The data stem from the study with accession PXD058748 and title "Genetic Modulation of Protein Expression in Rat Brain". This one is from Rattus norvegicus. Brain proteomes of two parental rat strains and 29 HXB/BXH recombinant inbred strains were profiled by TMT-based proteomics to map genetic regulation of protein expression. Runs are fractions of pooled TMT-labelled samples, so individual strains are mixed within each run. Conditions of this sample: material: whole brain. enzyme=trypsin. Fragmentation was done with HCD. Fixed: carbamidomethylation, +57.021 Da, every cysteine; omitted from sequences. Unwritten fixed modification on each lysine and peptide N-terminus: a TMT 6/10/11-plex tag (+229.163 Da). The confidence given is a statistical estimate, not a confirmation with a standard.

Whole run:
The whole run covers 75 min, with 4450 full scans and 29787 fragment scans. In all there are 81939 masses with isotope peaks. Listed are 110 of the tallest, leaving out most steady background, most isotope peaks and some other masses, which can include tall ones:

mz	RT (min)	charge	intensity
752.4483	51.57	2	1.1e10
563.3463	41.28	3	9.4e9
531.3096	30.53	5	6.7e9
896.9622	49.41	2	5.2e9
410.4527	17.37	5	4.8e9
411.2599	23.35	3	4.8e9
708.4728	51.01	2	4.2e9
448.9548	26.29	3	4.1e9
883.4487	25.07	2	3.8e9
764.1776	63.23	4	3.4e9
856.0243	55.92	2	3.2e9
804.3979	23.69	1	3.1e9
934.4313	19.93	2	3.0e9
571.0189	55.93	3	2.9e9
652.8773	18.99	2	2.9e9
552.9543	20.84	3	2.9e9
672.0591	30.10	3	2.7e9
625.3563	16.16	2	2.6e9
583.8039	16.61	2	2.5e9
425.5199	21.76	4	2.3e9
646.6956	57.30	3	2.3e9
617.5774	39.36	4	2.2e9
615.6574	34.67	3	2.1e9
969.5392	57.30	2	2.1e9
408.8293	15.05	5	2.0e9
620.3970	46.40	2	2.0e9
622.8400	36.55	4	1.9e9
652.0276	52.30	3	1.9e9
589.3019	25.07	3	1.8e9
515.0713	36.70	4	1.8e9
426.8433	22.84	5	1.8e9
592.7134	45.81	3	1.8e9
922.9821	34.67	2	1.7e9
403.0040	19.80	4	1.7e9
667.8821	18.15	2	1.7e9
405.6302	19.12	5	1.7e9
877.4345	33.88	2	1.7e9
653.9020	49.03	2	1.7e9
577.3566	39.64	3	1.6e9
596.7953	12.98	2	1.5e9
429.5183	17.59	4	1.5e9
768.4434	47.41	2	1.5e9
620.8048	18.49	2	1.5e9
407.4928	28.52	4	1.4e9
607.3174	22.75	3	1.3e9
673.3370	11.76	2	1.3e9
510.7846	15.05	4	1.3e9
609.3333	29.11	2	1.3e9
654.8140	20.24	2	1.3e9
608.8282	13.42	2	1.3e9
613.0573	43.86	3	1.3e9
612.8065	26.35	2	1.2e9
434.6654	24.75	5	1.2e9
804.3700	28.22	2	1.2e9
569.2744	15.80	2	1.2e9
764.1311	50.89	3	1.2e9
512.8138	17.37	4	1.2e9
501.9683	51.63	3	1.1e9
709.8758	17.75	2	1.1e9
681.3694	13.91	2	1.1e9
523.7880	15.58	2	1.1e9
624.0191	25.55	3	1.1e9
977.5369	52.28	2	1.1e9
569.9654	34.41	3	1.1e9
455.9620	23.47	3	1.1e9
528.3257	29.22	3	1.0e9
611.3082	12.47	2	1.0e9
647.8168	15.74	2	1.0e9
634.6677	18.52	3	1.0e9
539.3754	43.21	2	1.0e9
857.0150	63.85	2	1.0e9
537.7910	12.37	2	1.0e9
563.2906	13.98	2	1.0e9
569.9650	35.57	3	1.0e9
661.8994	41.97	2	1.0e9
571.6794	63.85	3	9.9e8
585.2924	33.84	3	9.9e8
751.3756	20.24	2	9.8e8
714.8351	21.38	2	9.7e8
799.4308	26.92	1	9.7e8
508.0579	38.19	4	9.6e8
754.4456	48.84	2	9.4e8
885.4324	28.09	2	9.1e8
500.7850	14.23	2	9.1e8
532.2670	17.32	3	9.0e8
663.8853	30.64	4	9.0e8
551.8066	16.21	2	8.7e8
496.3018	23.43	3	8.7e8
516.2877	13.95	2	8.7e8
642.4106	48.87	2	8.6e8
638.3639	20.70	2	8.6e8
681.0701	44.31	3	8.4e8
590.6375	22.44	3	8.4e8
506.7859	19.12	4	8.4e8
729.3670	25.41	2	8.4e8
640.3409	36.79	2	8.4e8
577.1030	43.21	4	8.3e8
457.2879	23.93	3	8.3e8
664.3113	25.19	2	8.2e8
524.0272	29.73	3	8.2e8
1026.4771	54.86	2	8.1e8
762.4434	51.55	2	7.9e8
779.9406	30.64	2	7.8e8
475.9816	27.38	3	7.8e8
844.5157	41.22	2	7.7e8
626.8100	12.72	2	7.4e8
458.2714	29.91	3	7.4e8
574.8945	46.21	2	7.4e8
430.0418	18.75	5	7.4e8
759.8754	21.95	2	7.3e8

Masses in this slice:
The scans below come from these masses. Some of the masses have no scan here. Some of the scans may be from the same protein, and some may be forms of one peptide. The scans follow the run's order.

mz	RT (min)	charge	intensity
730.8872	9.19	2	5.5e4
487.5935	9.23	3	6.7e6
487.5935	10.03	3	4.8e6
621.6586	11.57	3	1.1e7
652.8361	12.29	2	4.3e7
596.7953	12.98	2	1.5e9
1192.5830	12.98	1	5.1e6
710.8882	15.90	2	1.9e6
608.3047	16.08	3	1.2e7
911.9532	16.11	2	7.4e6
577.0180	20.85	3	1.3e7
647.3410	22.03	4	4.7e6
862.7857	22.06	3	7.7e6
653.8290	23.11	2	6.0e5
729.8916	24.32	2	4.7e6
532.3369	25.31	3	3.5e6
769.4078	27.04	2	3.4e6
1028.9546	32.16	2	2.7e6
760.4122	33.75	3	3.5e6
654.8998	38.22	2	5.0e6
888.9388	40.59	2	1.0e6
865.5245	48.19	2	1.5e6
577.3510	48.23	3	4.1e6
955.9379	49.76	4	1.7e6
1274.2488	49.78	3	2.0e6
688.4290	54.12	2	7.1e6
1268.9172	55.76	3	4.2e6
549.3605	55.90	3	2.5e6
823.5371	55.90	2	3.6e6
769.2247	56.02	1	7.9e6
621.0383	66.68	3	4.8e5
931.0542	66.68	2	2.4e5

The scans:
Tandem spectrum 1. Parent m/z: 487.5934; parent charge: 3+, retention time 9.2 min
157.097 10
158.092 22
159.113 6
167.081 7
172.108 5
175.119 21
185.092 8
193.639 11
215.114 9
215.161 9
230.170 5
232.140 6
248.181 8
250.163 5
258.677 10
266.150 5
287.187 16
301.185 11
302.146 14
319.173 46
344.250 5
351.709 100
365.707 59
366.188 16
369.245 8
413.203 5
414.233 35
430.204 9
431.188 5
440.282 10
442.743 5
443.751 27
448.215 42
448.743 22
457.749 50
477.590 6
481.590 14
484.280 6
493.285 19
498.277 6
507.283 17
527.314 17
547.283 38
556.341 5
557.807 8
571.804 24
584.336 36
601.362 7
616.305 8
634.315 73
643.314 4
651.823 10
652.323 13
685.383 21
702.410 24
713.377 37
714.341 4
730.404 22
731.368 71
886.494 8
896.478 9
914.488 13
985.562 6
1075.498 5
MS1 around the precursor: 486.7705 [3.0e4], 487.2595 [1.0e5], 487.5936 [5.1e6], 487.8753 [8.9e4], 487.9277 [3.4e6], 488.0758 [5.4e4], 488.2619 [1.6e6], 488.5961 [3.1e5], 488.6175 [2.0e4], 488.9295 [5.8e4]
Ion assignments:
y_1 +R 175.119
y_2 +G 232.140
y_3 +S 319.173
y_4 +E 448.215
y_5 +V 547.283
y_6 +S 634.315
y_7 +P 731.368
y_7²⁺ 366.188
y_11 1075.498
b_1²⁺ +R 193.639
b_4 +ASG 601.362
b_4²⁺ 301.185
b_5 +E 730.404
b_5²⁺ 365.707
b_6²⁺ +P 414.233
b_7 +S 914.488
b_7²⁺ 457.749
b_8²⁺ +V 507.283
b_9²⁺ +E 571.804
y_1-NH3 158.092
y_2-NH3 215.114
y_3-NH3 302.146
y_4-H2O 430.204
y_4-NH3 431.188
y_6-H2O 616.305
y_7-NH3 714.341
b_2-NH3 440.282
b_3-NH3 527.314
b_4-NH3 584.336
b_5-NH3 713.377
b_7-H2O 896.478
b_7-H2O²⁺ 448.743
b_8-H2O²⁺ 498.277
a_5 702.410
a_7 886.494
prec-H2O³⁺ 481.590
int. PS-CO 157.097
int. PS-H2O 167.081
int. PS 185.092
int. EPSV 413.203
tag ion 230.170
Best match: RASGEPSVESGR
Posterior probability: 99%
Other candidates: none

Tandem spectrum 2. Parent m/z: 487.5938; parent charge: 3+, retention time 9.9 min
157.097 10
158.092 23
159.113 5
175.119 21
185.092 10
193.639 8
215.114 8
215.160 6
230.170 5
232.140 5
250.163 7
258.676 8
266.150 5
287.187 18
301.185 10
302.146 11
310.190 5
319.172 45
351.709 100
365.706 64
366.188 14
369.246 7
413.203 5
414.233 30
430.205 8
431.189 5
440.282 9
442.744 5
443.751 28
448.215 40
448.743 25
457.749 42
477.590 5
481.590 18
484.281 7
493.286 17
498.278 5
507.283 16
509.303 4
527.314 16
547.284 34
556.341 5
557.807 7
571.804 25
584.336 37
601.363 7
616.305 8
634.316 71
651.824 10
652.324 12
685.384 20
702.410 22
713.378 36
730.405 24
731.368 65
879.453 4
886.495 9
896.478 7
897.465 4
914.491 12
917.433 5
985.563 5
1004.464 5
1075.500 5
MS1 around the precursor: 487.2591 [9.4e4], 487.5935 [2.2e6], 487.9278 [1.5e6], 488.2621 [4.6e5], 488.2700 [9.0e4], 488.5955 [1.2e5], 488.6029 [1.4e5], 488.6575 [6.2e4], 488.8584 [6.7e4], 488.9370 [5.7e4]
The same precursor as scan 1. Recurring here: that scan's y_2, y_3, y_4, y_5, y_6, y_7, y_7²⁺ and y_11.
Ion assignments:
y_1 +R 175.119
y_2 +G 232.140
y_3 +S 319.172
y_4 +E 448.215
y_5 +V 547.284
y_6 +S 634.316
y_7 +P 731.368
y_7²⁺ 366.188
y_9 +GE 917.433
y_10 +S 1004.464
y_11 +A 1075.500
b_1²⁺ +R 193.639
b_4 +ASG 601.363
b_4²⁺ 301.185
b_5 +E 730.405
b_5²⁺ 365.706
b_6²⁺ +P 414.233
b_7 +S 914.491
b_7²⁺ 457.749
b_8²⁺ +V 507.283
b_9²⁺ +E 571.804
y_1-NH3 158.092
y_2-NH3 215.114
y_3-NH3 302.146
y_4-H2O 430.205
y_4-NH3 431.189
y_6-H2O 616.305
b_2-NH3 440.282
b_3-NH3 527.314
b_4-NH3 584.336
b_5-NH3 713.378
b_7-H2O 896.478
b_7-NH3 897.465
b_7-H2O²⁺ 448.743
b_8-H2O²⁺ 498.278
a_5 702.410
a_7 886.495
prec-H2O³⁺ 481.590
int. PS-CO 157.097
int. PS 185.092
int. EPSV 413.203
tag ion 230.170
Best match: RASGEPSVESGR
Posterior probability: 99%
Other candidates: none

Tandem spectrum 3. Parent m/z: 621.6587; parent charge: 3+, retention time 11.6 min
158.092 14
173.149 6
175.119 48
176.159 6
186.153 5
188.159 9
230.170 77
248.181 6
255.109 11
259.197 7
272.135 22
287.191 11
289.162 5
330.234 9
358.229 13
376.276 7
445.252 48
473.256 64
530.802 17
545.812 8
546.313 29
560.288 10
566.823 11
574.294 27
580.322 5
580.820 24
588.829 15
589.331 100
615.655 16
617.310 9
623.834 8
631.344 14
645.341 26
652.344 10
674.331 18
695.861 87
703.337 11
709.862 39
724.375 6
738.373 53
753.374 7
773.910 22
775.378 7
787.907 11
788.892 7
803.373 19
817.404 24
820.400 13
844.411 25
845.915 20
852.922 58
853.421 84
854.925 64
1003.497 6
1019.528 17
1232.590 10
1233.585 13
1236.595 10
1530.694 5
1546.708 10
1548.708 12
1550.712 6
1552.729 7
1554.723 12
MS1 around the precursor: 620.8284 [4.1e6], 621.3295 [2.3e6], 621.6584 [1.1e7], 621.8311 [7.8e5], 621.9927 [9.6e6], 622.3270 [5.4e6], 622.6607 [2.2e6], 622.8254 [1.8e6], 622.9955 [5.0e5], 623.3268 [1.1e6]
Ion assignments:
y_1 +R 175.119
y_2 +N 289.162
y_4 +GV 445.252
y_5 +E 574.294
y_6 +E 703.337
y_7²⁺ +K 530.802
y_9²⁺ +GE 623.834
y_10²⁺ +G 652.344
y_11²⁺ +S 695.861
y_12²⁺ +D 753.374
y_13²⁺ +A 788.892
b_1 +G 287.191
b_2 +A 358.229
b_3 +D 473.256
b_4 +S 560.288
b_5 +G 617.310
b_6 +G 674.331
b_7 +E 803.373
b_8²⁺ +K 580.820
b_9²⁺ +E 645.341
b_10²⁺ +E 709.862
b_11²⁺ +G 738.373
b_12²⁺ +V 787.907
y_1-NH3 158.092
y_2-NH3 272.135
a_1 259.197
a_2 330.234
a_7 775.378
prec-H2O³⁺ 615.655
tag ion 230.170
Best match: GADSGGEKEEGVNR
Posterior probability: 99%
Other candidates: none

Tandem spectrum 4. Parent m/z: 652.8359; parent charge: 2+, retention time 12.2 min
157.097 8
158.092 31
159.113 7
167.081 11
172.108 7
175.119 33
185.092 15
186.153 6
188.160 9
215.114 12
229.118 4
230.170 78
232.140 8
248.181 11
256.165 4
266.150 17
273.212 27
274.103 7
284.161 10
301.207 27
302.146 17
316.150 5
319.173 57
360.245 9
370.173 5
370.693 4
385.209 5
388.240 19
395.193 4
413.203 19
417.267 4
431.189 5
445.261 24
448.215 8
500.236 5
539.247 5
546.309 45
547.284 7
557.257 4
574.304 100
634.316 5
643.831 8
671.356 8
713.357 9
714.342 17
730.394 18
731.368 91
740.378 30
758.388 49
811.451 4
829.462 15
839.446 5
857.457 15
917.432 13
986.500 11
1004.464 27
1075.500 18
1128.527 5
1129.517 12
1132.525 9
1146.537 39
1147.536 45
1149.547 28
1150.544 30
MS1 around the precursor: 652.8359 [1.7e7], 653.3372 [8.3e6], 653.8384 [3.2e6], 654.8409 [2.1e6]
Compared with scan 1, the neutral mass is about 156.10 Da lighter. Shared peaks include that scan's y_1, y_2, y_3, y_4, y_5, y_6 and y_7. Shifted by that mass: that scan's b_4 to 445.261 (b_3 here), b_5 to 574.304 (b_4 here), b_7 to 758.388 (b_6 here).
Ion assignments:
y_1 +R 175.119
y_2 +G 232.140
y_3 +S 319.173
y_4 +E 448.215
y_5 +V 547.284
y_6 +S 634.316
y_7 +P 731.368
y_9 +GE 917.432
y_10 +S 1004.464
b_1 +A 301.207
b_2 +S 388.240
b_3 +G 445.261
b_4 +E 574.304
b_5 +P 671.356
b_6 +S 758.388
b_7 +V 857.457
b_8 +E 986.500
y_1-NH3 158.092
y_2-NH3 215.114
y_3-NH3 302.146
y_4-NH3 431.189
y_7-H2O 713.357
y_7-NH3 714.342
b_6-H2O 740.378
b_7-H2O 839.446
a_1 273.212
a_2 360.245
a_3 417.267
a_4 546.309
a_6 730.394
a_7 829.462
prec-H2O²⁺ 643.831
int. PS-CO 157.097
int. PS-H2O 167.081
int. PS 185.092
int. VE 229.118
int. PSV-H2O 266.150
int. SGE 274.103
int. PSV 284.161
int. SVE 316.150
int. EPSV 413.203
int. PSVES 500.236
int. PSVESG 557.257
tag ion 230.170
Best match: ASGEPSVESGR
Posterior probability: 99%
Other candidates: none

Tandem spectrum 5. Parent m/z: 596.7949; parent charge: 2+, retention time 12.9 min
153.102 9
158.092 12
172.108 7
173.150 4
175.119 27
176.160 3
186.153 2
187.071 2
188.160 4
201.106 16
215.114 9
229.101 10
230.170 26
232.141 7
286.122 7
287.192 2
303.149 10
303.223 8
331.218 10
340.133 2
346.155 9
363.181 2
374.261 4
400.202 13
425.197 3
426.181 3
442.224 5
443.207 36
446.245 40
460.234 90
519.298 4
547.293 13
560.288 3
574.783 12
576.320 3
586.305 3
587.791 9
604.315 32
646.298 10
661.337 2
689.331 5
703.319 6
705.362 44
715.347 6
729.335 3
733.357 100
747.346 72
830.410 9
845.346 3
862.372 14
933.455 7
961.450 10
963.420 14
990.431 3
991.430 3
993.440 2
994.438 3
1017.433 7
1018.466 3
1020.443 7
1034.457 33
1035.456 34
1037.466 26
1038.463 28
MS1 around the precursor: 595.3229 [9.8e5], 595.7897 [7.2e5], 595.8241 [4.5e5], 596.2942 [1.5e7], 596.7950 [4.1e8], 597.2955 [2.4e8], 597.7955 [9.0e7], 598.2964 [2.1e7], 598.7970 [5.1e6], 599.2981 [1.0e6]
Ion assignments:
y_1 +R 175.119
y_2 +G 232.141
y_3 +M 363.181
y_4 +P 460.234
y_6 +GE 646.298
y_7 +T 747.346
y_8 +D 862.372
b_1 +T 331.218
b_2 +D 446.245
b_3 +T 547.293
b_4 +G 604.315
b_5 +E 733.357
b_6 +P 830.410
b_7 +M 961.450
b_8 +G 1018.466
y_1-NH3 158.092
y_2-NH3 215.114
y_3-NH3 346.155
y_4-H2O 442.224
y_4-NH3 443.207
y_7-H2O 729.335
y_8-NH3 845.346
b_4-H2O 586.305
b_5-H2O 715.347
a_1 303.223
a_3 519.298
a_4 576.320
a_5 705.362
a_7 933.455
prec-H2O²⁺ 587.791
int. GE 187.071
int. PM-CO 201.106
int. PM 229.101
int. PMG 286.122
tag ion 230.170
Best match: TDTGEPMGR
Posterior probability: 99%
Other candidates: none

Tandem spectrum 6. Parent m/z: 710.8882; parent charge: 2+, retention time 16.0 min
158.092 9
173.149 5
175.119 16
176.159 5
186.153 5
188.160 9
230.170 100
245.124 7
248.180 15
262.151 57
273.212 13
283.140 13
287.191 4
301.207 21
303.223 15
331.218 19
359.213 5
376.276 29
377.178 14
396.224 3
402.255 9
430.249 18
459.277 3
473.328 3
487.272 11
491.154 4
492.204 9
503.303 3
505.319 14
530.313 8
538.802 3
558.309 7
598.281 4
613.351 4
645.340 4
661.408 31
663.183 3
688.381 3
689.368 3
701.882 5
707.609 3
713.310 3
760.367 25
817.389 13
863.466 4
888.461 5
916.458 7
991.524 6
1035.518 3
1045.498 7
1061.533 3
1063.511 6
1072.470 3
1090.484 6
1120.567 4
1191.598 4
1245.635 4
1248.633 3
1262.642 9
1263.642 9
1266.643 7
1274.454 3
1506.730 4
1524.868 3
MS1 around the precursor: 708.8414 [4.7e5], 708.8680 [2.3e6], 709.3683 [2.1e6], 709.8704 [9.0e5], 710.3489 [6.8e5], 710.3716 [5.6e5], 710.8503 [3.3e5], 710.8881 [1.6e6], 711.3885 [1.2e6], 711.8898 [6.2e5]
Ion assignments:
y_1 +K 376.276
y_2 +E 505.319
y_4 +GV 661.408
y_6 +SD 863.466
y_8 +GA 991.524
y_9 +E 1120.567
b_1 +A 301.207
b_2 +E 430.249
b_3 +G 487.272
b_4 +A 558.309
b_5 +S 645.340
b_6 +D 760.367
b_7 +G 817.389
b_8 +V 916.458
b_9 +E 1045.498
a_1 273.212
a_2 402.255
a_3 459.277
a_4 530.313
a_8 888.461
prec-H2O²⁺ 701.882
tag ion 230.170
Best match: AEGASDGVEK
Posterior probability: 99%
Other candidates: none

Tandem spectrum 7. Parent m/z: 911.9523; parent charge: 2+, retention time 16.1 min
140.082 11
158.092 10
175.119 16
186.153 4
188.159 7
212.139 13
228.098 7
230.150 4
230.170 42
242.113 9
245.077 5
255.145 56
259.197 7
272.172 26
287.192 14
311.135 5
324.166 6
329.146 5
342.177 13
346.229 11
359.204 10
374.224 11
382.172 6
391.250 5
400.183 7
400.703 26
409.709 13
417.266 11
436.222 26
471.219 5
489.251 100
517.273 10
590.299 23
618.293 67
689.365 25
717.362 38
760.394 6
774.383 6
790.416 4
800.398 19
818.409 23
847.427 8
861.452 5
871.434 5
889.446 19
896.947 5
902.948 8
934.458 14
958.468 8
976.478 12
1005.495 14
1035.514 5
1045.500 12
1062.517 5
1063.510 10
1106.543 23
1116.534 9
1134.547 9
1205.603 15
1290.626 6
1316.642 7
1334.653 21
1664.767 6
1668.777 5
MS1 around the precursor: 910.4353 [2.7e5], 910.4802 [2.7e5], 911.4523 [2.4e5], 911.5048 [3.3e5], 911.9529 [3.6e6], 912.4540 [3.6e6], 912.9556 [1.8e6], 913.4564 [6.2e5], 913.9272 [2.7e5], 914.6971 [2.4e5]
Ion assignments:
y_1 +R 175.119
y_2 +P 272.172
y_3 +S 359.204
y_5 +GT 517.273
y_8 +AAT 760.394
y_9 +S 847.427
y_10 +S 934.458
y_11 +A 1005.495
y_12 +T 1106.543
y_14 +EV 1334.653
b_1 +G 287.192
b_2 +S 374.224
b_3 +D 489.251
b_4 +E 618.293
b_5 +V 717.362
b_6 +T 818.409
b_7 +A 889.446
b_8 +S 976.478
b_9 +S 1063.510
b_10 +A 1134.547
y_1-NH3 158.092
y_2-NH3 255.145
y_3-NH3 342.177
y_14-H2O 1316.642
b_6-H2O 800.398
b_7-H2O 871.434
b_8-H2O 958.468
b_9-H2O 1045.500
b_10-H2O 1116.534
a_1 259.197
a_2 346.229
a_4 590.299
a_5 689.365
a_6 790.416
a_7 861.452
a_9 1035.514
prec-H2O²⁺ 902.948
int. DE 245.077
tag ion 230.170
Best match: GSDEVTASSAATGTSPR
Posterior probability: 99%
Other candidates: none

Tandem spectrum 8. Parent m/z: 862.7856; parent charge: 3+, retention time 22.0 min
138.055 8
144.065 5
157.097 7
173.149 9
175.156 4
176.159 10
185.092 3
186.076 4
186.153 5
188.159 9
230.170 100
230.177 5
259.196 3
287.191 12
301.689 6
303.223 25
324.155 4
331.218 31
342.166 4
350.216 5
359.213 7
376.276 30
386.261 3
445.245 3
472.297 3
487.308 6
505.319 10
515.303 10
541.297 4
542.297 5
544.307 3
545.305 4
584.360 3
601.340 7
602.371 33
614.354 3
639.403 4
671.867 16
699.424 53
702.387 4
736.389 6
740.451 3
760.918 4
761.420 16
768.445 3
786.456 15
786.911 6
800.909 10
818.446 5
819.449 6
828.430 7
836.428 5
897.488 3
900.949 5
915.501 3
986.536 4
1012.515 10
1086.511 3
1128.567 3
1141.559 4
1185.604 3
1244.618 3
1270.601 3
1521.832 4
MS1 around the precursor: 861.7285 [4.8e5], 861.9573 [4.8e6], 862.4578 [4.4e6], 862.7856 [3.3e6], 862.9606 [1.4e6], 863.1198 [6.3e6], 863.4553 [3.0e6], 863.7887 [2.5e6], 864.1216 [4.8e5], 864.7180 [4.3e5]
Ion assignments:
y_1 +K 376.276
y_2 +E 505.319
y_3 +P 602.371
y_3²⁺ 301.689
y_4 +P 699.424
y_4²⁺ 350.216
y_5 +S 786.456
y_6 +E 915.501
y_7 +A 986.536
y_9 +EE 1244.618
y_16²⁺ 1128.567
b_1 +T 331.218
b_3 +PS 515.303
b_7²⁺ 614.354
b_8²⁺ +D 671.867
b_9²⁺ +E 736.389
b_10²⁺ +E 800.909
b_11²⁺ +A 836.428
b_12²⁺ +E 900.949
y_3-H2O 584.360
y_5-H2O 768.445
y_6-H2O 897.488
a_1 303.223
a_3 487.308
int. PS-CO 157.097
int. PS 185.092
int. PPE 324.155
int. PSPK 639.403
int. PKEED 828.430
tag ion 230.170
Best match: TPSPKEEDEEAESPPEK
Posterior probability: 99%
Other candidates: none

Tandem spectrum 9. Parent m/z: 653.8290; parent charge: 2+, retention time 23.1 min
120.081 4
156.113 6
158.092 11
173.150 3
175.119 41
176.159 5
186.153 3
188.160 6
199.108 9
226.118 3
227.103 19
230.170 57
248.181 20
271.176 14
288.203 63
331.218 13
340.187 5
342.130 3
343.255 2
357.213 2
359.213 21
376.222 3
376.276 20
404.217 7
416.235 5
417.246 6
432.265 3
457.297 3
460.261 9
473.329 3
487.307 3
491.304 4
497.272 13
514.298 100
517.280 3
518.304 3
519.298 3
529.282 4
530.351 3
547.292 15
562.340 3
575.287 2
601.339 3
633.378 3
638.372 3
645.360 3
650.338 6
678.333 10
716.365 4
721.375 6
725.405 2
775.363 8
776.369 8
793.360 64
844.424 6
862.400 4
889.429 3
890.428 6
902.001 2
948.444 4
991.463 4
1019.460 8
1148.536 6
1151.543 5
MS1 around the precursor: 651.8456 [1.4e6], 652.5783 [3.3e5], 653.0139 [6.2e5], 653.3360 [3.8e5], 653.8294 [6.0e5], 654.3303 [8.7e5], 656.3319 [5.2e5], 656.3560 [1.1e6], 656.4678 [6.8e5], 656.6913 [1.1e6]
Ion assignments:
y_1 +R 175.119
y_2 +L 288.203
y_3 +E 417.246
y_4 +P 514.298
y_8 948.444
b_1 +E 359.213
b_2 +T 460.261
b_3 +S 547.292
b_4 +M 678.333
b_5 +D 793.360
b_7 +PE 1019.460
y_1-NH3 158.092
y_2-NH3 271.176
y_4-NH3 497.272
b_3-H2O 529.282
a_1 331.218
a_2 432.265
a_3 519.298
a_4 650.338
a_7 991.463
int. PE-CO 199.108
int. PE 227.103
int. PEL 340.187
int. DPE 342.130
tag ion 230.170
Best match: ETSMDPELR
Posterior probability: 99%
Other candidates: none

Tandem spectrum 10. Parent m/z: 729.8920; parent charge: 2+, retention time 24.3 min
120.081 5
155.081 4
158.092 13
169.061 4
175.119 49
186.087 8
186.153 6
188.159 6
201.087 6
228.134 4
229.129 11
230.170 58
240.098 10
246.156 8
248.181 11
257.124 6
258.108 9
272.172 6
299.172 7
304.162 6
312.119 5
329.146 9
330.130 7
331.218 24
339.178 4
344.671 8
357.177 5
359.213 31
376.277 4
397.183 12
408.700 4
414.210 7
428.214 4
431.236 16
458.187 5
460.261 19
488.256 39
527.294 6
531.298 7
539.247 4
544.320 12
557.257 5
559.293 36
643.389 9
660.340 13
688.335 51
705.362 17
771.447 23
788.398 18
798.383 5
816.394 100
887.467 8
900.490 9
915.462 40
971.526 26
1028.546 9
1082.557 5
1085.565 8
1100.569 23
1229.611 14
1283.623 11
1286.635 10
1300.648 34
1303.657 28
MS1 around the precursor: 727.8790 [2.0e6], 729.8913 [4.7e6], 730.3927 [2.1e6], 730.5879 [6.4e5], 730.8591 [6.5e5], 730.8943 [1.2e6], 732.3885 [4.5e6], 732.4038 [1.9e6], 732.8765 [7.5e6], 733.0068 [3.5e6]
Ion assignments:
y_1 +R 175.119
y_2 +A 246.156
y_4 +GQ 431.236
y_5 +I 544.320
y_6 +V 643.389
y_7 +Q 771.447
y_8 +E 900.490
y_9 +A 971.526
y_10 +E 1100.569
b_1 +E 359.213
b_2 +E 488.256
b_3 +A 559.293
b_4 +E 688.335
b_5 +Q 816.394
b_6 +V 915.462
b_7 +I 1028.546
b_8 +G 1085.565
y_1-NH3 158.092
y_2-NH3 229.129
y_4-NH3 414.210
y_5-NH3 527.294
y_10-H2O 1082.557
b_5-H2O 798.383
a_1 331.218
a_2 460.261
a_3 531.298
a_4 660.340
a_5 788.398
a_6 887.467
int. GQ 186.087
int. EA 201.087
int. QV 228.134
int. EQ-H2O 240.098
int. GQA 257.124
int. EQ 258.108
int. IGQ 299.172
int. EAE-H2O 312.119
int. AEQ 329.146
int. EAE 330.130
int. EQV 357.177
int. AEQV 428.214
int. EAEQ 458.187
tag ion 230.170
Best match: EEAEQVIGQAR
Posterior probability: 99%
Other candidates: none

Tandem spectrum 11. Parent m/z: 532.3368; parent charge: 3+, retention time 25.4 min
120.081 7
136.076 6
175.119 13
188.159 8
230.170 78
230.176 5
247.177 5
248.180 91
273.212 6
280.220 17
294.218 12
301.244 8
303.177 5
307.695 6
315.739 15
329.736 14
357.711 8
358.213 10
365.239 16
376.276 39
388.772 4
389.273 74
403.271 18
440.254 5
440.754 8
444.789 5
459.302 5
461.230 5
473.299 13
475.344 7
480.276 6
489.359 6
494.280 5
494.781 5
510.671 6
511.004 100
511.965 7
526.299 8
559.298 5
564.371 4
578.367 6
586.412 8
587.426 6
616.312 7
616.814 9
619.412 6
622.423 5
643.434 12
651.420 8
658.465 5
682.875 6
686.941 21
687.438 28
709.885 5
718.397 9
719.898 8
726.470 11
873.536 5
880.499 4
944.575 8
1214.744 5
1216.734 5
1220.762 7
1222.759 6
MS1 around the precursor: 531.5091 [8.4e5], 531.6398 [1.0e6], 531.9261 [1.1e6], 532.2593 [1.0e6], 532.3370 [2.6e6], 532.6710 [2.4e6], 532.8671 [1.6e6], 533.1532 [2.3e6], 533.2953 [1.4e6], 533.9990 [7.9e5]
Ion assignments:
y_1 +K 376.276
y_2 +L 489.359
y_3 +P 586.412
y_4 +G 643.434
b_1 +K 587.426
b_1²⁺ 294.218
b_2 +A 658.465
b_2²⁺ 329.736
b_3²⁺ +F 403.271
y_5-CH4SO 726.470
y_6-CH4SO 873.536
y_7-CH4SO 944.575
prec-CH4SO³⁺ 511.004
immonium F 120.081
tag ion 230.170
Best match: KAFM[Oxidation]GPLK
Posterior probability: 90%
Other candidates: none

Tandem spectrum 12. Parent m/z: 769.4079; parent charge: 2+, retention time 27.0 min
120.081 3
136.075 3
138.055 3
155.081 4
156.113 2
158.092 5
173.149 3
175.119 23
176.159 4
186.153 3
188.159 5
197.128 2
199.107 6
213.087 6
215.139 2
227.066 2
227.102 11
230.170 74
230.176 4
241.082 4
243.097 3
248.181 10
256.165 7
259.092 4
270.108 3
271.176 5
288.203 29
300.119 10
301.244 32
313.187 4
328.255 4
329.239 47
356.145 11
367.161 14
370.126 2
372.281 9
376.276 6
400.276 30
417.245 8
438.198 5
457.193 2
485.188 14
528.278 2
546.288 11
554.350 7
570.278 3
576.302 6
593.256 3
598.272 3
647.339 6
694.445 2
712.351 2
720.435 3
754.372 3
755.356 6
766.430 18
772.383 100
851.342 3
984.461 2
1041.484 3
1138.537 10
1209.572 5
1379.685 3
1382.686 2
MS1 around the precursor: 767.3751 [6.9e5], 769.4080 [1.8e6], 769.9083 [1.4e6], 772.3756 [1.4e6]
Ion assignments:
y_1 +R 175.119
y_2 +I 288.203
y_3 +E 417.245
y_4 +E 546.288
y_6 +PE 772.383
y_8 +PD 984.461
y_9 +G 1041.484
y_10 +P 1138.537
y_11 +A 1209.572
b_1 +V 329.239
b_2 +A 400.276
b_4 +PG 554.350
b_6 +PD 766.430
y_1-NH3 158.092
y_2-NH3 271.176
y_4-H2O 528.278
y_6-H2O 754.372
y_6-NH3 755.356
a_1 301.244
a_2 372.281
int. PG 155.081
int. PE-CO 199.107
int. PD 213.087
int. PE 227.102
int. EE-H2O 241.082
int. EE 259.092
int. GPD 270.108
int. PEE 356.145
int. PGPD 367.161
int. PEEE 485.188
int. PGPDPE 593.256
int. PEEEI 598.272
tag ion 230.170
Best match: VAPGPDPEEEIR
Posterior probability: 99%
Other candidates: none

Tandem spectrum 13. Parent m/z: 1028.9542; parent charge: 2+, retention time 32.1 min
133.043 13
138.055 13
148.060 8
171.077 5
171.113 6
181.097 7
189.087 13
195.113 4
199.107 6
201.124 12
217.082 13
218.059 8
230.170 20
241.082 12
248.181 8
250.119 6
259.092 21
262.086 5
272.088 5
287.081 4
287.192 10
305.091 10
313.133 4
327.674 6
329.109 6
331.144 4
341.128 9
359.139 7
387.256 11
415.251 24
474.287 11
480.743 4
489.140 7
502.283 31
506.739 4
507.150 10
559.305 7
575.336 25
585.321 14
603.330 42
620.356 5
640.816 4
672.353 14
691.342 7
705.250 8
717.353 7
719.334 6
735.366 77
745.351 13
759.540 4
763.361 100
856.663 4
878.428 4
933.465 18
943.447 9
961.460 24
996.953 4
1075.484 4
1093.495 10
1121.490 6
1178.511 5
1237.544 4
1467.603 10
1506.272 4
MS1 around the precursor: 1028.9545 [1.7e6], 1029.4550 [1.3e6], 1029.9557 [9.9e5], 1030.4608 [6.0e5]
Ion assignments:
y_1 +E 148.060
b_1 +G 287.192
b_2 +Q 415.251
b_3 +S 502.283
b_4 +T 603.330
b_5 +C 763.361
b_7 +PT 961.460
b_8 +C 1121.490
b_9 +G 1178.511
b_12 +SSD 1467.603
y_2-H2O 259.092
b_4-H2O 585.321
b_5-H2O 745.351
b_7-H2O 943.447
a_2 387.256
a_3 474.287
a_4 575.336
a_5 735.366
a_7 933.465
a_8 1093.495
int. ST-H2O 171.077
int. PT-CO 171.113
int. PT-H2O 181.097
int. ST 189.087
int. PT 199.107
int. LS 201.124
int. SE 217.082
int. CG 218.059
int. TC 262.086
int. CGS-H2O 287.081
int. CGS 305.091
int. TCP-H2O 341.128
int. TCP 359.139
immonium C(cam) 133.043
tag ion 230.170
Best match: GQSTCPTCGSSDLLSEE
Posterior probability: 99%
Other candidates: none

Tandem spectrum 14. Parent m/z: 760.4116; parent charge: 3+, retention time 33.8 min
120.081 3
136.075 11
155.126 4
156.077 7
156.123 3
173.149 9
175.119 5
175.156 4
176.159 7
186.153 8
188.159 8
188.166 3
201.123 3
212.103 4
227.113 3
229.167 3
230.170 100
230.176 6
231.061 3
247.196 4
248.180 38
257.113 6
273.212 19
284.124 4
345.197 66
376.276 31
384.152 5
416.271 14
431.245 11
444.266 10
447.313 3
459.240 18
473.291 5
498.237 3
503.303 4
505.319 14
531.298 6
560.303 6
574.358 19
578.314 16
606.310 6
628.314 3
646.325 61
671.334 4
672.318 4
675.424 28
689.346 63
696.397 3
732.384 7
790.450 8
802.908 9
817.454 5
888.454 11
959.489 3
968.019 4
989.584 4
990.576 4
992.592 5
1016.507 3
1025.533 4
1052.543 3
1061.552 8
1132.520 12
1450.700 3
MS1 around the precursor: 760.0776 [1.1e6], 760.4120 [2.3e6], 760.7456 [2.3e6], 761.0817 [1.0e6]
Ion assignments:
y_1 +K 376.276
y_2 +E 505.319
y_4 +GI 675.424
y_5 +D 790.450
y_6²⁺ +K 574.358
y_8²⁺ +ED 696.397
y_10²⁺ +IE 817.454
y_13²⁺ +VSD 968.019
b_1 +D 345.197
b_2 +V 444.266
b_3 +S 531.298
b_4 +D 646.325
b_6 +IE 888.454
b_8 +ED 1132.520
b_10²⁺ +KD 802.908
b_4-H2O 628.314
a_2 416.271
a_3 503.303
int. DK 473.291
tag ion 230.170
Best match: DVSDIEEDKDGIEK
Posterior probability: 99%
Other candidates: none

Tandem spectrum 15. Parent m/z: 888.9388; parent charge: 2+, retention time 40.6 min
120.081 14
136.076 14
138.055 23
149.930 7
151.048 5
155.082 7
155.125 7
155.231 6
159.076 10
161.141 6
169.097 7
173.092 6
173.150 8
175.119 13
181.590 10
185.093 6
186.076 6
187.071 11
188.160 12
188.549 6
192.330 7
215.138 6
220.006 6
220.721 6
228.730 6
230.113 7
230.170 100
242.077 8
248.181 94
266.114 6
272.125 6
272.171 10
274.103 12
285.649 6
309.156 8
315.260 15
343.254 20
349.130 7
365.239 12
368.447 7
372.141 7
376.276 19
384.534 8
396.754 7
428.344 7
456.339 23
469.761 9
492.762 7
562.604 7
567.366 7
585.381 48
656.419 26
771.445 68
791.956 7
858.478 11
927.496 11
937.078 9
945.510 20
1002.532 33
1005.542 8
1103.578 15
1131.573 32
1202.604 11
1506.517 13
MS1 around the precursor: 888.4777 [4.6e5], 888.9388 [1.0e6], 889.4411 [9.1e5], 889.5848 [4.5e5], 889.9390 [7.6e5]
Ion assignments:
y_2 +VP 215.138
b_1 +L 343.254
b_2 +L 456.339
b_3 +E 585.381
b_4 +A 656.419
b_5 +D 771.445
b_6 +S 858.478
b_7 +S 945.510
b_8 +G 1002.532
b_9 +E 1131.573
b_10 +A 1202.604
b_3-H2O 567.366
b_7-H2O 927.496
a_1 315.260
a_2 428.344
a_9 1103.578
int. ATG 230.113
int. ADS 274.103
tag ion 230.170
Best match: LLEADSSGEATGDSVP
Posterior probability: 99%
Other candidates: none

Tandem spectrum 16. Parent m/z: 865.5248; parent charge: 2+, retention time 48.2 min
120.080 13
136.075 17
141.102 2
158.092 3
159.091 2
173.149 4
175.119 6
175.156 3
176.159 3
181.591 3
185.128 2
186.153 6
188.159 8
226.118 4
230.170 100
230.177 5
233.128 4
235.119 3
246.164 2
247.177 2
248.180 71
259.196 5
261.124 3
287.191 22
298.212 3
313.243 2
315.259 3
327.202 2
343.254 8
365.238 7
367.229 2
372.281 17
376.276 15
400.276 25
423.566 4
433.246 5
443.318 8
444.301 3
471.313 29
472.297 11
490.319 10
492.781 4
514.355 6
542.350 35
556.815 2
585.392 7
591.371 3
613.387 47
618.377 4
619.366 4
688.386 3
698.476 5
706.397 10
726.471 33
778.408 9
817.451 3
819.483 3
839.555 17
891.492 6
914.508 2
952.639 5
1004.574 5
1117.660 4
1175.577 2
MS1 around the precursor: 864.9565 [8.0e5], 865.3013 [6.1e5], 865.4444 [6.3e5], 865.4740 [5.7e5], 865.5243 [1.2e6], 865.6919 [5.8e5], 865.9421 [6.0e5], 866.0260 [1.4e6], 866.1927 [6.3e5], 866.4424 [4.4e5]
Ion assignments:
y_1 +K 376.276
y_2 +N 490.319
y_3 +Q 618.377
y_4 +C 778.408
y_5 +L 891.492
y_6 +L 1004.574
y_7 +L 1117.660
b_1 +G 287.191
b_2 +L 400.276
b_3 +A 471.313
b_4 +A 542.350
b_5 +A 613.387
b_6 +L 726.471
b_7 +L 839.555
b_8 +L 952.639
a_1 259.196
a_2 372.281
a_3 443.318
a_4 514.355
a_5 585.392
a_6 698.476
int. LA 185.128
int. ALL 298.212
int. LAAA 327.202
tag ion 230.170
Best match: GLAAALLLCQNK
Posterior probability: 99%
Other candidates: none

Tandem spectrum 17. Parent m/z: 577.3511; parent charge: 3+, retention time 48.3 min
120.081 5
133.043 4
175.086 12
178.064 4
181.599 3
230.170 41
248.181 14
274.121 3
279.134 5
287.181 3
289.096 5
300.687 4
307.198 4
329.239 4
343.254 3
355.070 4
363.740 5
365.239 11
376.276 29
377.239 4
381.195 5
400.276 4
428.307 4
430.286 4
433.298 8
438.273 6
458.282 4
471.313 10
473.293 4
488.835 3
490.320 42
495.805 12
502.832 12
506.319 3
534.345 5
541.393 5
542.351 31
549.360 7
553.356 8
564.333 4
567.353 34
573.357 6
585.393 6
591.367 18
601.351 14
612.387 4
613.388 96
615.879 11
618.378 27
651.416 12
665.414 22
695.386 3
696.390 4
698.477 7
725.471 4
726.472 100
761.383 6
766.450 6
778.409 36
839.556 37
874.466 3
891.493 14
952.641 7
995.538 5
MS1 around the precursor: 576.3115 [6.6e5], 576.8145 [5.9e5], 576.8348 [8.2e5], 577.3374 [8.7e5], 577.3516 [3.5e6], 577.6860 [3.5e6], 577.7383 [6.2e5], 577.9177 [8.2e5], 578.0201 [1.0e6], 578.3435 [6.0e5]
Same neutral mass as scan 16, at another charge and at about the same time. The peaks in common include scan 16's b_6, b_7, b_8, y_1, y_2, y_3, y_4 and y_5.
Ion assignments:
y_1 +K 376.276
y_2 +N 490.320
y_3 +Q 618.378
y_4 +C 778.409
y_5 +L 891.493
b_2 +GL 400.276
b_3 +A 471.313
b_4 +A 542.351
b_5 +A 613.388
b_6 +L 726.472
b_7 +L 839.556
b_8 +L 952.641
y_2-NH3 473.293
y_3-NH3 601.351
y_4-NH3 761.383
y_4-NH3²⁺ 381.195
y_5-NH3 874.466
a_5 585.393
a_6 698.477
int. LC 274.121
int. CQ 289.096
immonium C(cam) 133.043
tag ion 230.170
Best match: GLAAALLLCQNK
Posterior probability: 99%
Other candidates: none

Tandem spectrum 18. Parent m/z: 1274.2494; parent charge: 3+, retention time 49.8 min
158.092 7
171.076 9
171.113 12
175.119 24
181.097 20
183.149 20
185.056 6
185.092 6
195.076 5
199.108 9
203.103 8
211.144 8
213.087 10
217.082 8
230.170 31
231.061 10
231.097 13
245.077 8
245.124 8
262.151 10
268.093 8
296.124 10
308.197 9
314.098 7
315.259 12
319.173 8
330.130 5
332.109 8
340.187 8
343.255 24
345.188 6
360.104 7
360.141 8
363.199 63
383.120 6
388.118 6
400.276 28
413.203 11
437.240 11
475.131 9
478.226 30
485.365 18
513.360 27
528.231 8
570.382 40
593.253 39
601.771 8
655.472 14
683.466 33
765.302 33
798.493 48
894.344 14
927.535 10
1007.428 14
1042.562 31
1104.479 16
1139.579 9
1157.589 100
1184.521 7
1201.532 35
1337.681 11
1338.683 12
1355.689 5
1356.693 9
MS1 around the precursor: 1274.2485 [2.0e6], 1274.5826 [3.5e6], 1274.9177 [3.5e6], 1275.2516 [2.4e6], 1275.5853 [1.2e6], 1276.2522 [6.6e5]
Ion assignments:
y_1 +R 175.119
y_2 +S 262.151
y_3 +T 363.199
y_4 +D 478.226
y_5 +D 593.253
y_7 +GD 765.302
y_8 +E 894.344
y_9 +L 1007.428
y_10 +P 1104.479
y_11 +P 1201.532
b_1 +L 343.255
b_2 +G 400.276
b_3 +L 513.360
b_4 +G 570.382
b_5 +I 683.466
b_6 +D 798.493
b_7 +E 927.535
b_8 +D 1042.562
b_9 +D 1157.589
b_11 +PT 1355.689
y_1-NH3 158.092
y_2-NH3 245.124
y_3-H2O 345.188
b_9-H2O 1139.579
b_11-H2O 1337.681
a_1 315.259
a_3 485.365
a_5 655.472
int. GL 171.113
int. PT-H2O 181.097
int. PL-CO 183.149
int. DP-CO 185.092
int. PT 199.108
int. TE-CO 203.103
int. PL 211.144
int. DP 213.087
int. DT 217.082
int. DD 231.061
int. TE 231.097
int. DE 245.077
int. PPL 308.197
int. DDT-H2O 314.098
int. VDD 330.130
int. DDT 332.109
int. PLE 340.187
int. DED 360.104
int. TEE 360.141
int. DPTV 413.203
int. PPLE 437.240
int. DEDD 475.131
int. PTVDD 528.231
tag ion 230.170
b_11-H2O isotope 1338.683
Best match: LGLGIDEDDPTVDDTSAAVTEEM[Oxidation]PPLEGDDDTSR
Posterior probability: 99%
Other candidates: none

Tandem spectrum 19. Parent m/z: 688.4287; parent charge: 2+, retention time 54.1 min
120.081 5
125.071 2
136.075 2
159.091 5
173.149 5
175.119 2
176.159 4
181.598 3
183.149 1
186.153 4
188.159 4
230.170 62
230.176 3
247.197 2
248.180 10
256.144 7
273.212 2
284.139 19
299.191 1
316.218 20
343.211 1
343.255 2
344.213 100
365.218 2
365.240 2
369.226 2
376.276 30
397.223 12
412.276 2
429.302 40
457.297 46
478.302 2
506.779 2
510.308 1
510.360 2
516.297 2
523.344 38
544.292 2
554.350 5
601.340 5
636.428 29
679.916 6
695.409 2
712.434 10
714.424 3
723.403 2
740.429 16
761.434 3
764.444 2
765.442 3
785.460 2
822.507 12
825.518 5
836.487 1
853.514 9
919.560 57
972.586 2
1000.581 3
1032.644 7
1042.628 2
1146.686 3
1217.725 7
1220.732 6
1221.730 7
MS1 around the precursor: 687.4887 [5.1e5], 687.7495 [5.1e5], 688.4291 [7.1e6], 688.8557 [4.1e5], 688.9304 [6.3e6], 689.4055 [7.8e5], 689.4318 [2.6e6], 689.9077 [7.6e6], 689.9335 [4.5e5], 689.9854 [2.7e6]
Ion assignments:
y_1 +K 376.276
y_2 +F 523.344
y_3 +L 636.428
y_4 +W 822.507
y_5 +P 919.560
y_6 +L 1032.644
b_1 +N 344.213
b_2 +L 457.297
b_3 +P 554.350
b_4 +W 740.429
b_5 +L 853.514
b_6 +F 1000.581
b_4-NH3 723.403
b_5-NH3 836.487
a_1 316.218
a_2 429.302
a_4 712.434
a_5 825.518
a_6 972.586
prec-NH3²⁺ 679.916
int. PW-CO 256.144
int. PW 284.139
int. LPW 397.223
int. LPWL 510.308
int. PWLF 544.292
immonium F 120.081
immonium W 159.091
tag ion 230.170
Best match: NLPWLFK
Posterior probability: 99%
Other candidates: none

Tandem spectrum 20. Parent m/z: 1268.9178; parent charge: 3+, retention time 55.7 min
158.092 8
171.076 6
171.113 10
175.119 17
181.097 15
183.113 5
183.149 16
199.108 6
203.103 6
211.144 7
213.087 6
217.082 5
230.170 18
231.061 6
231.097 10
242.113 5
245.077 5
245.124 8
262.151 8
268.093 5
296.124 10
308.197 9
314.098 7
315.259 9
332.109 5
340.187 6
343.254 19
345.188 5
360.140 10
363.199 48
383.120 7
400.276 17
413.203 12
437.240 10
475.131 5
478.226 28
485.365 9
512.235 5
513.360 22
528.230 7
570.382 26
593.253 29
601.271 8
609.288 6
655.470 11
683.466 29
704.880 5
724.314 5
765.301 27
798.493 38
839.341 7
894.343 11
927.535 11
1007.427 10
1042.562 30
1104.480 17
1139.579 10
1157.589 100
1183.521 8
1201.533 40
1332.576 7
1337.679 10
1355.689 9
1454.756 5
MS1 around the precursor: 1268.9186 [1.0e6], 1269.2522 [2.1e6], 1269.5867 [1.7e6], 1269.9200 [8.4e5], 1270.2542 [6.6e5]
Compared with scan 18, the neutral mass is about 15.99 Da lighter. The peaks in common include that scan's y_3, y_4, y_5, y_7, y_8, y_9, y_10 and y_11.
Ion assignments:
y_1 +R 175.119
y_2 +S 262.151
y_3 +T 363.199
y_4 +D 478.226
y_5 +D 593.253
y_7 +GD 765.301
y_8 +E 894.343
y_9 +L 1007.427
y_10 +P 1104.480
y_11 +P 1201.533
y_11²⁺ 601.271
y_12 +M 1332.576
b_1 +L 343.254
b_2 +G 400.276
b_3 +L 513.360
b_4 +G 570.382
b_5 +I 683.466
b_6 +D 798.493
b_7 +E 927.535
b_8 +D 1042.562
b_9 +D 1157.589
b_11 +PT 1355.689
b_12 +V 1454.756
y_1-NH3 158.092
y_2-NH3 245.124
y_3-H2O 345.188
y_11-H2O 1183.521
b_9-H2O 1139.579
b_11-H2O 1337.679
a_1 315.259
a_3 485.365
a_5 655.470
int. GL 171.113
int. PT-H2O 181.097
int. PL-CO 183.149
int. PT 199.108
int. TE-CO 203.103
int. PL 211.144
int. DP 213.087
int. DT 217.082
int. DD 231.061
int. TE 231.097
int. DE 245.077
int. PPL 308.197
int. DDT-H2O 314.098
int. DDT 332.109
int. PLE 340.187
int. TEE 360.140
int. DPTV 413.203
int. PPLE 437.240
int. DEDD 475.131
int. PLEGD 512.235
int. PTVDD 528.230
int. PPLEGD 609.288
tag ion 230.170
Best match: LGLGIDEDDPTVDDTSAAVTEEMPPLEGDDDTSR
Posterior probability: 99%
Other candidates: none

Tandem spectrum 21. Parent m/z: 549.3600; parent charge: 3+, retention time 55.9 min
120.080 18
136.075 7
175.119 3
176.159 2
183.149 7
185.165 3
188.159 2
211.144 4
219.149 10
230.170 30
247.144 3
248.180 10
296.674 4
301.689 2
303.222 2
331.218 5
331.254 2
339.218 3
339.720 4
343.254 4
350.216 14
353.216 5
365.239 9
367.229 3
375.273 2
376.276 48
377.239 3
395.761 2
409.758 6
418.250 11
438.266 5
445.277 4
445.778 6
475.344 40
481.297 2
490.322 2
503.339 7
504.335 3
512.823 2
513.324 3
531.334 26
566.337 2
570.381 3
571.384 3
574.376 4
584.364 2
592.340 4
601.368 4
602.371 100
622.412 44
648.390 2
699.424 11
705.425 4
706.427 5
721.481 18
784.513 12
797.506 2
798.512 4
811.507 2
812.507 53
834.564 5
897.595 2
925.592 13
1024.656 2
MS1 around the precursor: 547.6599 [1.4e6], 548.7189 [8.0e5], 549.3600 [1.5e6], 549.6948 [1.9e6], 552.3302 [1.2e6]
Ion assignments:
y_1 +K 376.276
y_2 +V 475.344
y_3 +F 622.412
y_4 +V 721.481
y_5 +I 834.564
b_1 +T 331.218
b_2 +S 418.250
b_3 +L 531.334
b_4 +A 602.371
b_5 +P 699.424
b_6 +I 812.507
b_7 +I 925.592
b_8 +V 1024.656
b_3-H2O 513.324
b_4-H2O 584.364
a_1 303.222
a_3 503.339
a_4 574.376
a_6 784.513
a_7 897.595
int. PI-CO 183.149
int. PI 211.144
int. VF-CO 219.149
int. VF 247.144
immonium F 120.080
tag ion 230.170
Best match: TSLAPIIVFVK
Posterior probability: 99%
Other candidates: none

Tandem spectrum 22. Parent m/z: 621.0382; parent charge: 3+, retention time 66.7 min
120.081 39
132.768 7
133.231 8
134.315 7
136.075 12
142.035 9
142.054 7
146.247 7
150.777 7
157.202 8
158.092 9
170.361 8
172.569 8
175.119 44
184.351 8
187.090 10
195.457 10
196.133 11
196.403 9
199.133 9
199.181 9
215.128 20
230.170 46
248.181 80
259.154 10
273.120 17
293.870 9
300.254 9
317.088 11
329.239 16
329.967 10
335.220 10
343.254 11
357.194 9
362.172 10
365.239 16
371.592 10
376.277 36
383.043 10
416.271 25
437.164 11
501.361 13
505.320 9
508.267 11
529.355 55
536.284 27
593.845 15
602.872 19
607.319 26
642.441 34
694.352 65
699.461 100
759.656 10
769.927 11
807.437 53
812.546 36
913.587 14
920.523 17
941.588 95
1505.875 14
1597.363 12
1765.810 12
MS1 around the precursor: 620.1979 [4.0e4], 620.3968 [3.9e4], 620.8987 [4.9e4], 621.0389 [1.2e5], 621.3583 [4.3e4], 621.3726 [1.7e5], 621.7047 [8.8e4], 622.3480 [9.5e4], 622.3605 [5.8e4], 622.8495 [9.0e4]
Ion assignments:
y_1 +R 175.119
y_4 +FVD 536.284
y_5 +A 607.319
y_6 +S 694.352
y_7 +L 807.437
y_8 +I 920.523
b_1 +V 329.239
b_2 +S 416.271
b_3 +L 529.355
b_4 +L 642.441
b_5 +G 699.461
b_6 +L 812.546
b_7 +E 941.588
y_1-NH3 158.092
y_2-NH3 273.120
a_3 501.361
a_7 913.587
int. FVD 362.172
immonium F 120.081
tag ion 230.170
Best match: VSLLGLEILSAFVDR
Posterior probability: 99%
Other candidates: none

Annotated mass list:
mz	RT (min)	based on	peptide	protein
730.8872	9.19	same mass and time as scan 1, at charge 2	RASGEPSVESGR	Dpysl2
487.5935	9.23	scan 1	RASGEPSVESGR	Dpysl2
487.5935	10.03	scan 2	RASGEPSVESGR	Dpysl2
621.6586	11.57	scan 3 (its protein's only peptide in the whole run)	GADSGGEKEEGVNR	Pbdc1 (rests on one peptide)
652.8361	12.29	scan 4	ASGEPSVESGR	Dpysl2
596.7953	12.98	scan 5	TDTGEPMGR	Hsp90aa1
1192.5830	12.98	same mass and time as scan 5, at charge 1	TDTGEPMGR	Hsp90aa1
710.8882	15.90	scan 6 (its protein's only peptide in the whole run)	AEGASDGVEK	Mdm1 (rests on one peptide)
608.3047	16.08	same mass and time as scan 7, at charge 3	GSDEVTASSAATGTSPR	Cast
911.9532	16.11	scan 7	GSDEVTASSAATGTSPR	Cast
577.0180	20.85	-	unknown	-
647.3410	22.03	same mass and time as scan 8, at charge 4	TPSPKEEDEEAESPPEK	Nucks1
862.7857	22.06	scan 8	TPSPKEEDEEAESPPEK	Nucks1
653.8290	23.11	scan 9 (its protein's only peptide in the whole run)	ETSMDPELR	Spr (rests on one peptide)
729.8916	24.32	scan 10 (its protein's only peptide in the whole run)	EEAEQVIGQAR	Dmd (rests on one peptide)
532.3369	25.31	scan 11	KAFM[Oxidation]GPLK	Rpl3
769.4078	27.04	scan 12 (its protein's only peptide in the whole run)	VAPGPDPEEEIR	Kank2 (rests on one peptide)
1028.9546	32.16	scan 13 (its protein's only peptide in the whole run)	GQSTCPTCGSSDLLSEE	Ttc3 (rests on one peptide)
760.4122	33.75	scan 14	DVSDIEEDKDGIEK	Hk2
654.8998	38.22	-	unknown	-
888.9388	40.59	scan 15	LLEADSSGEATGDSVP	Thtpa
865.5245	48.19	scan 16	GLAAALLLCQNK	Sart1
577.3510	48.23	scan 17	GLAAALLLCQNK	Sart1
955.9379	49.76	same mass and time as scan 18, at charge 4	LGLGIDEDDPTVDDTSAAVTEEM[Oxidation]PPLEGDDDTSR	Hsp90aa1
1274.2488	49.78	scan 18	LGLGIDEDDPTVDDTSAAVTEEM[Oxidation]PPLEGDDDTSR	Hsp90aa1
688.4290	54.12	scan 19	NLPWLFK	Xpo5
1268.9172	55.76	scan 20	LGLGIDEDDPTVDDTSAAVTEEMPPLEGDDDTSR	Hsp90aa1
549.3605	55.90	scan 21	TSLAPIIVFVK	Cacnb3
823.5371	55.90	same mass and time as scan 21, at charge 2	TSLAPIIVFVK	Cacnb3
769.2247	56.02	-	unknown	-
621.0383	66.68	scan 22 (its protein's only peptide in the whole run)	VSLLGLEILSAFVDR	Clasp2 (rests on one peptide)
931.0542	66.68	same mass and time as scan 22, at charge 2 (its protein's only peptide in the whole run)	VSLLGLEILSAFVDR	Clasp2 (rests on one peptide)

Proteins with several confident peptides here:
- Scans 1, 2 and 4: 2 peptides of Dihydropyrimidinase-related protein 2 (Dpysl2, A0A8I6ANE0). These scans cover residues 84-95 of its 673 residues.
- Scans 5, 18 and 20: 2 peptides of Heat shock protein HSP 90-alpha (Hsp90aa1, P82995). These scans cover residues 174-182 and 695-728 of its 733 residues.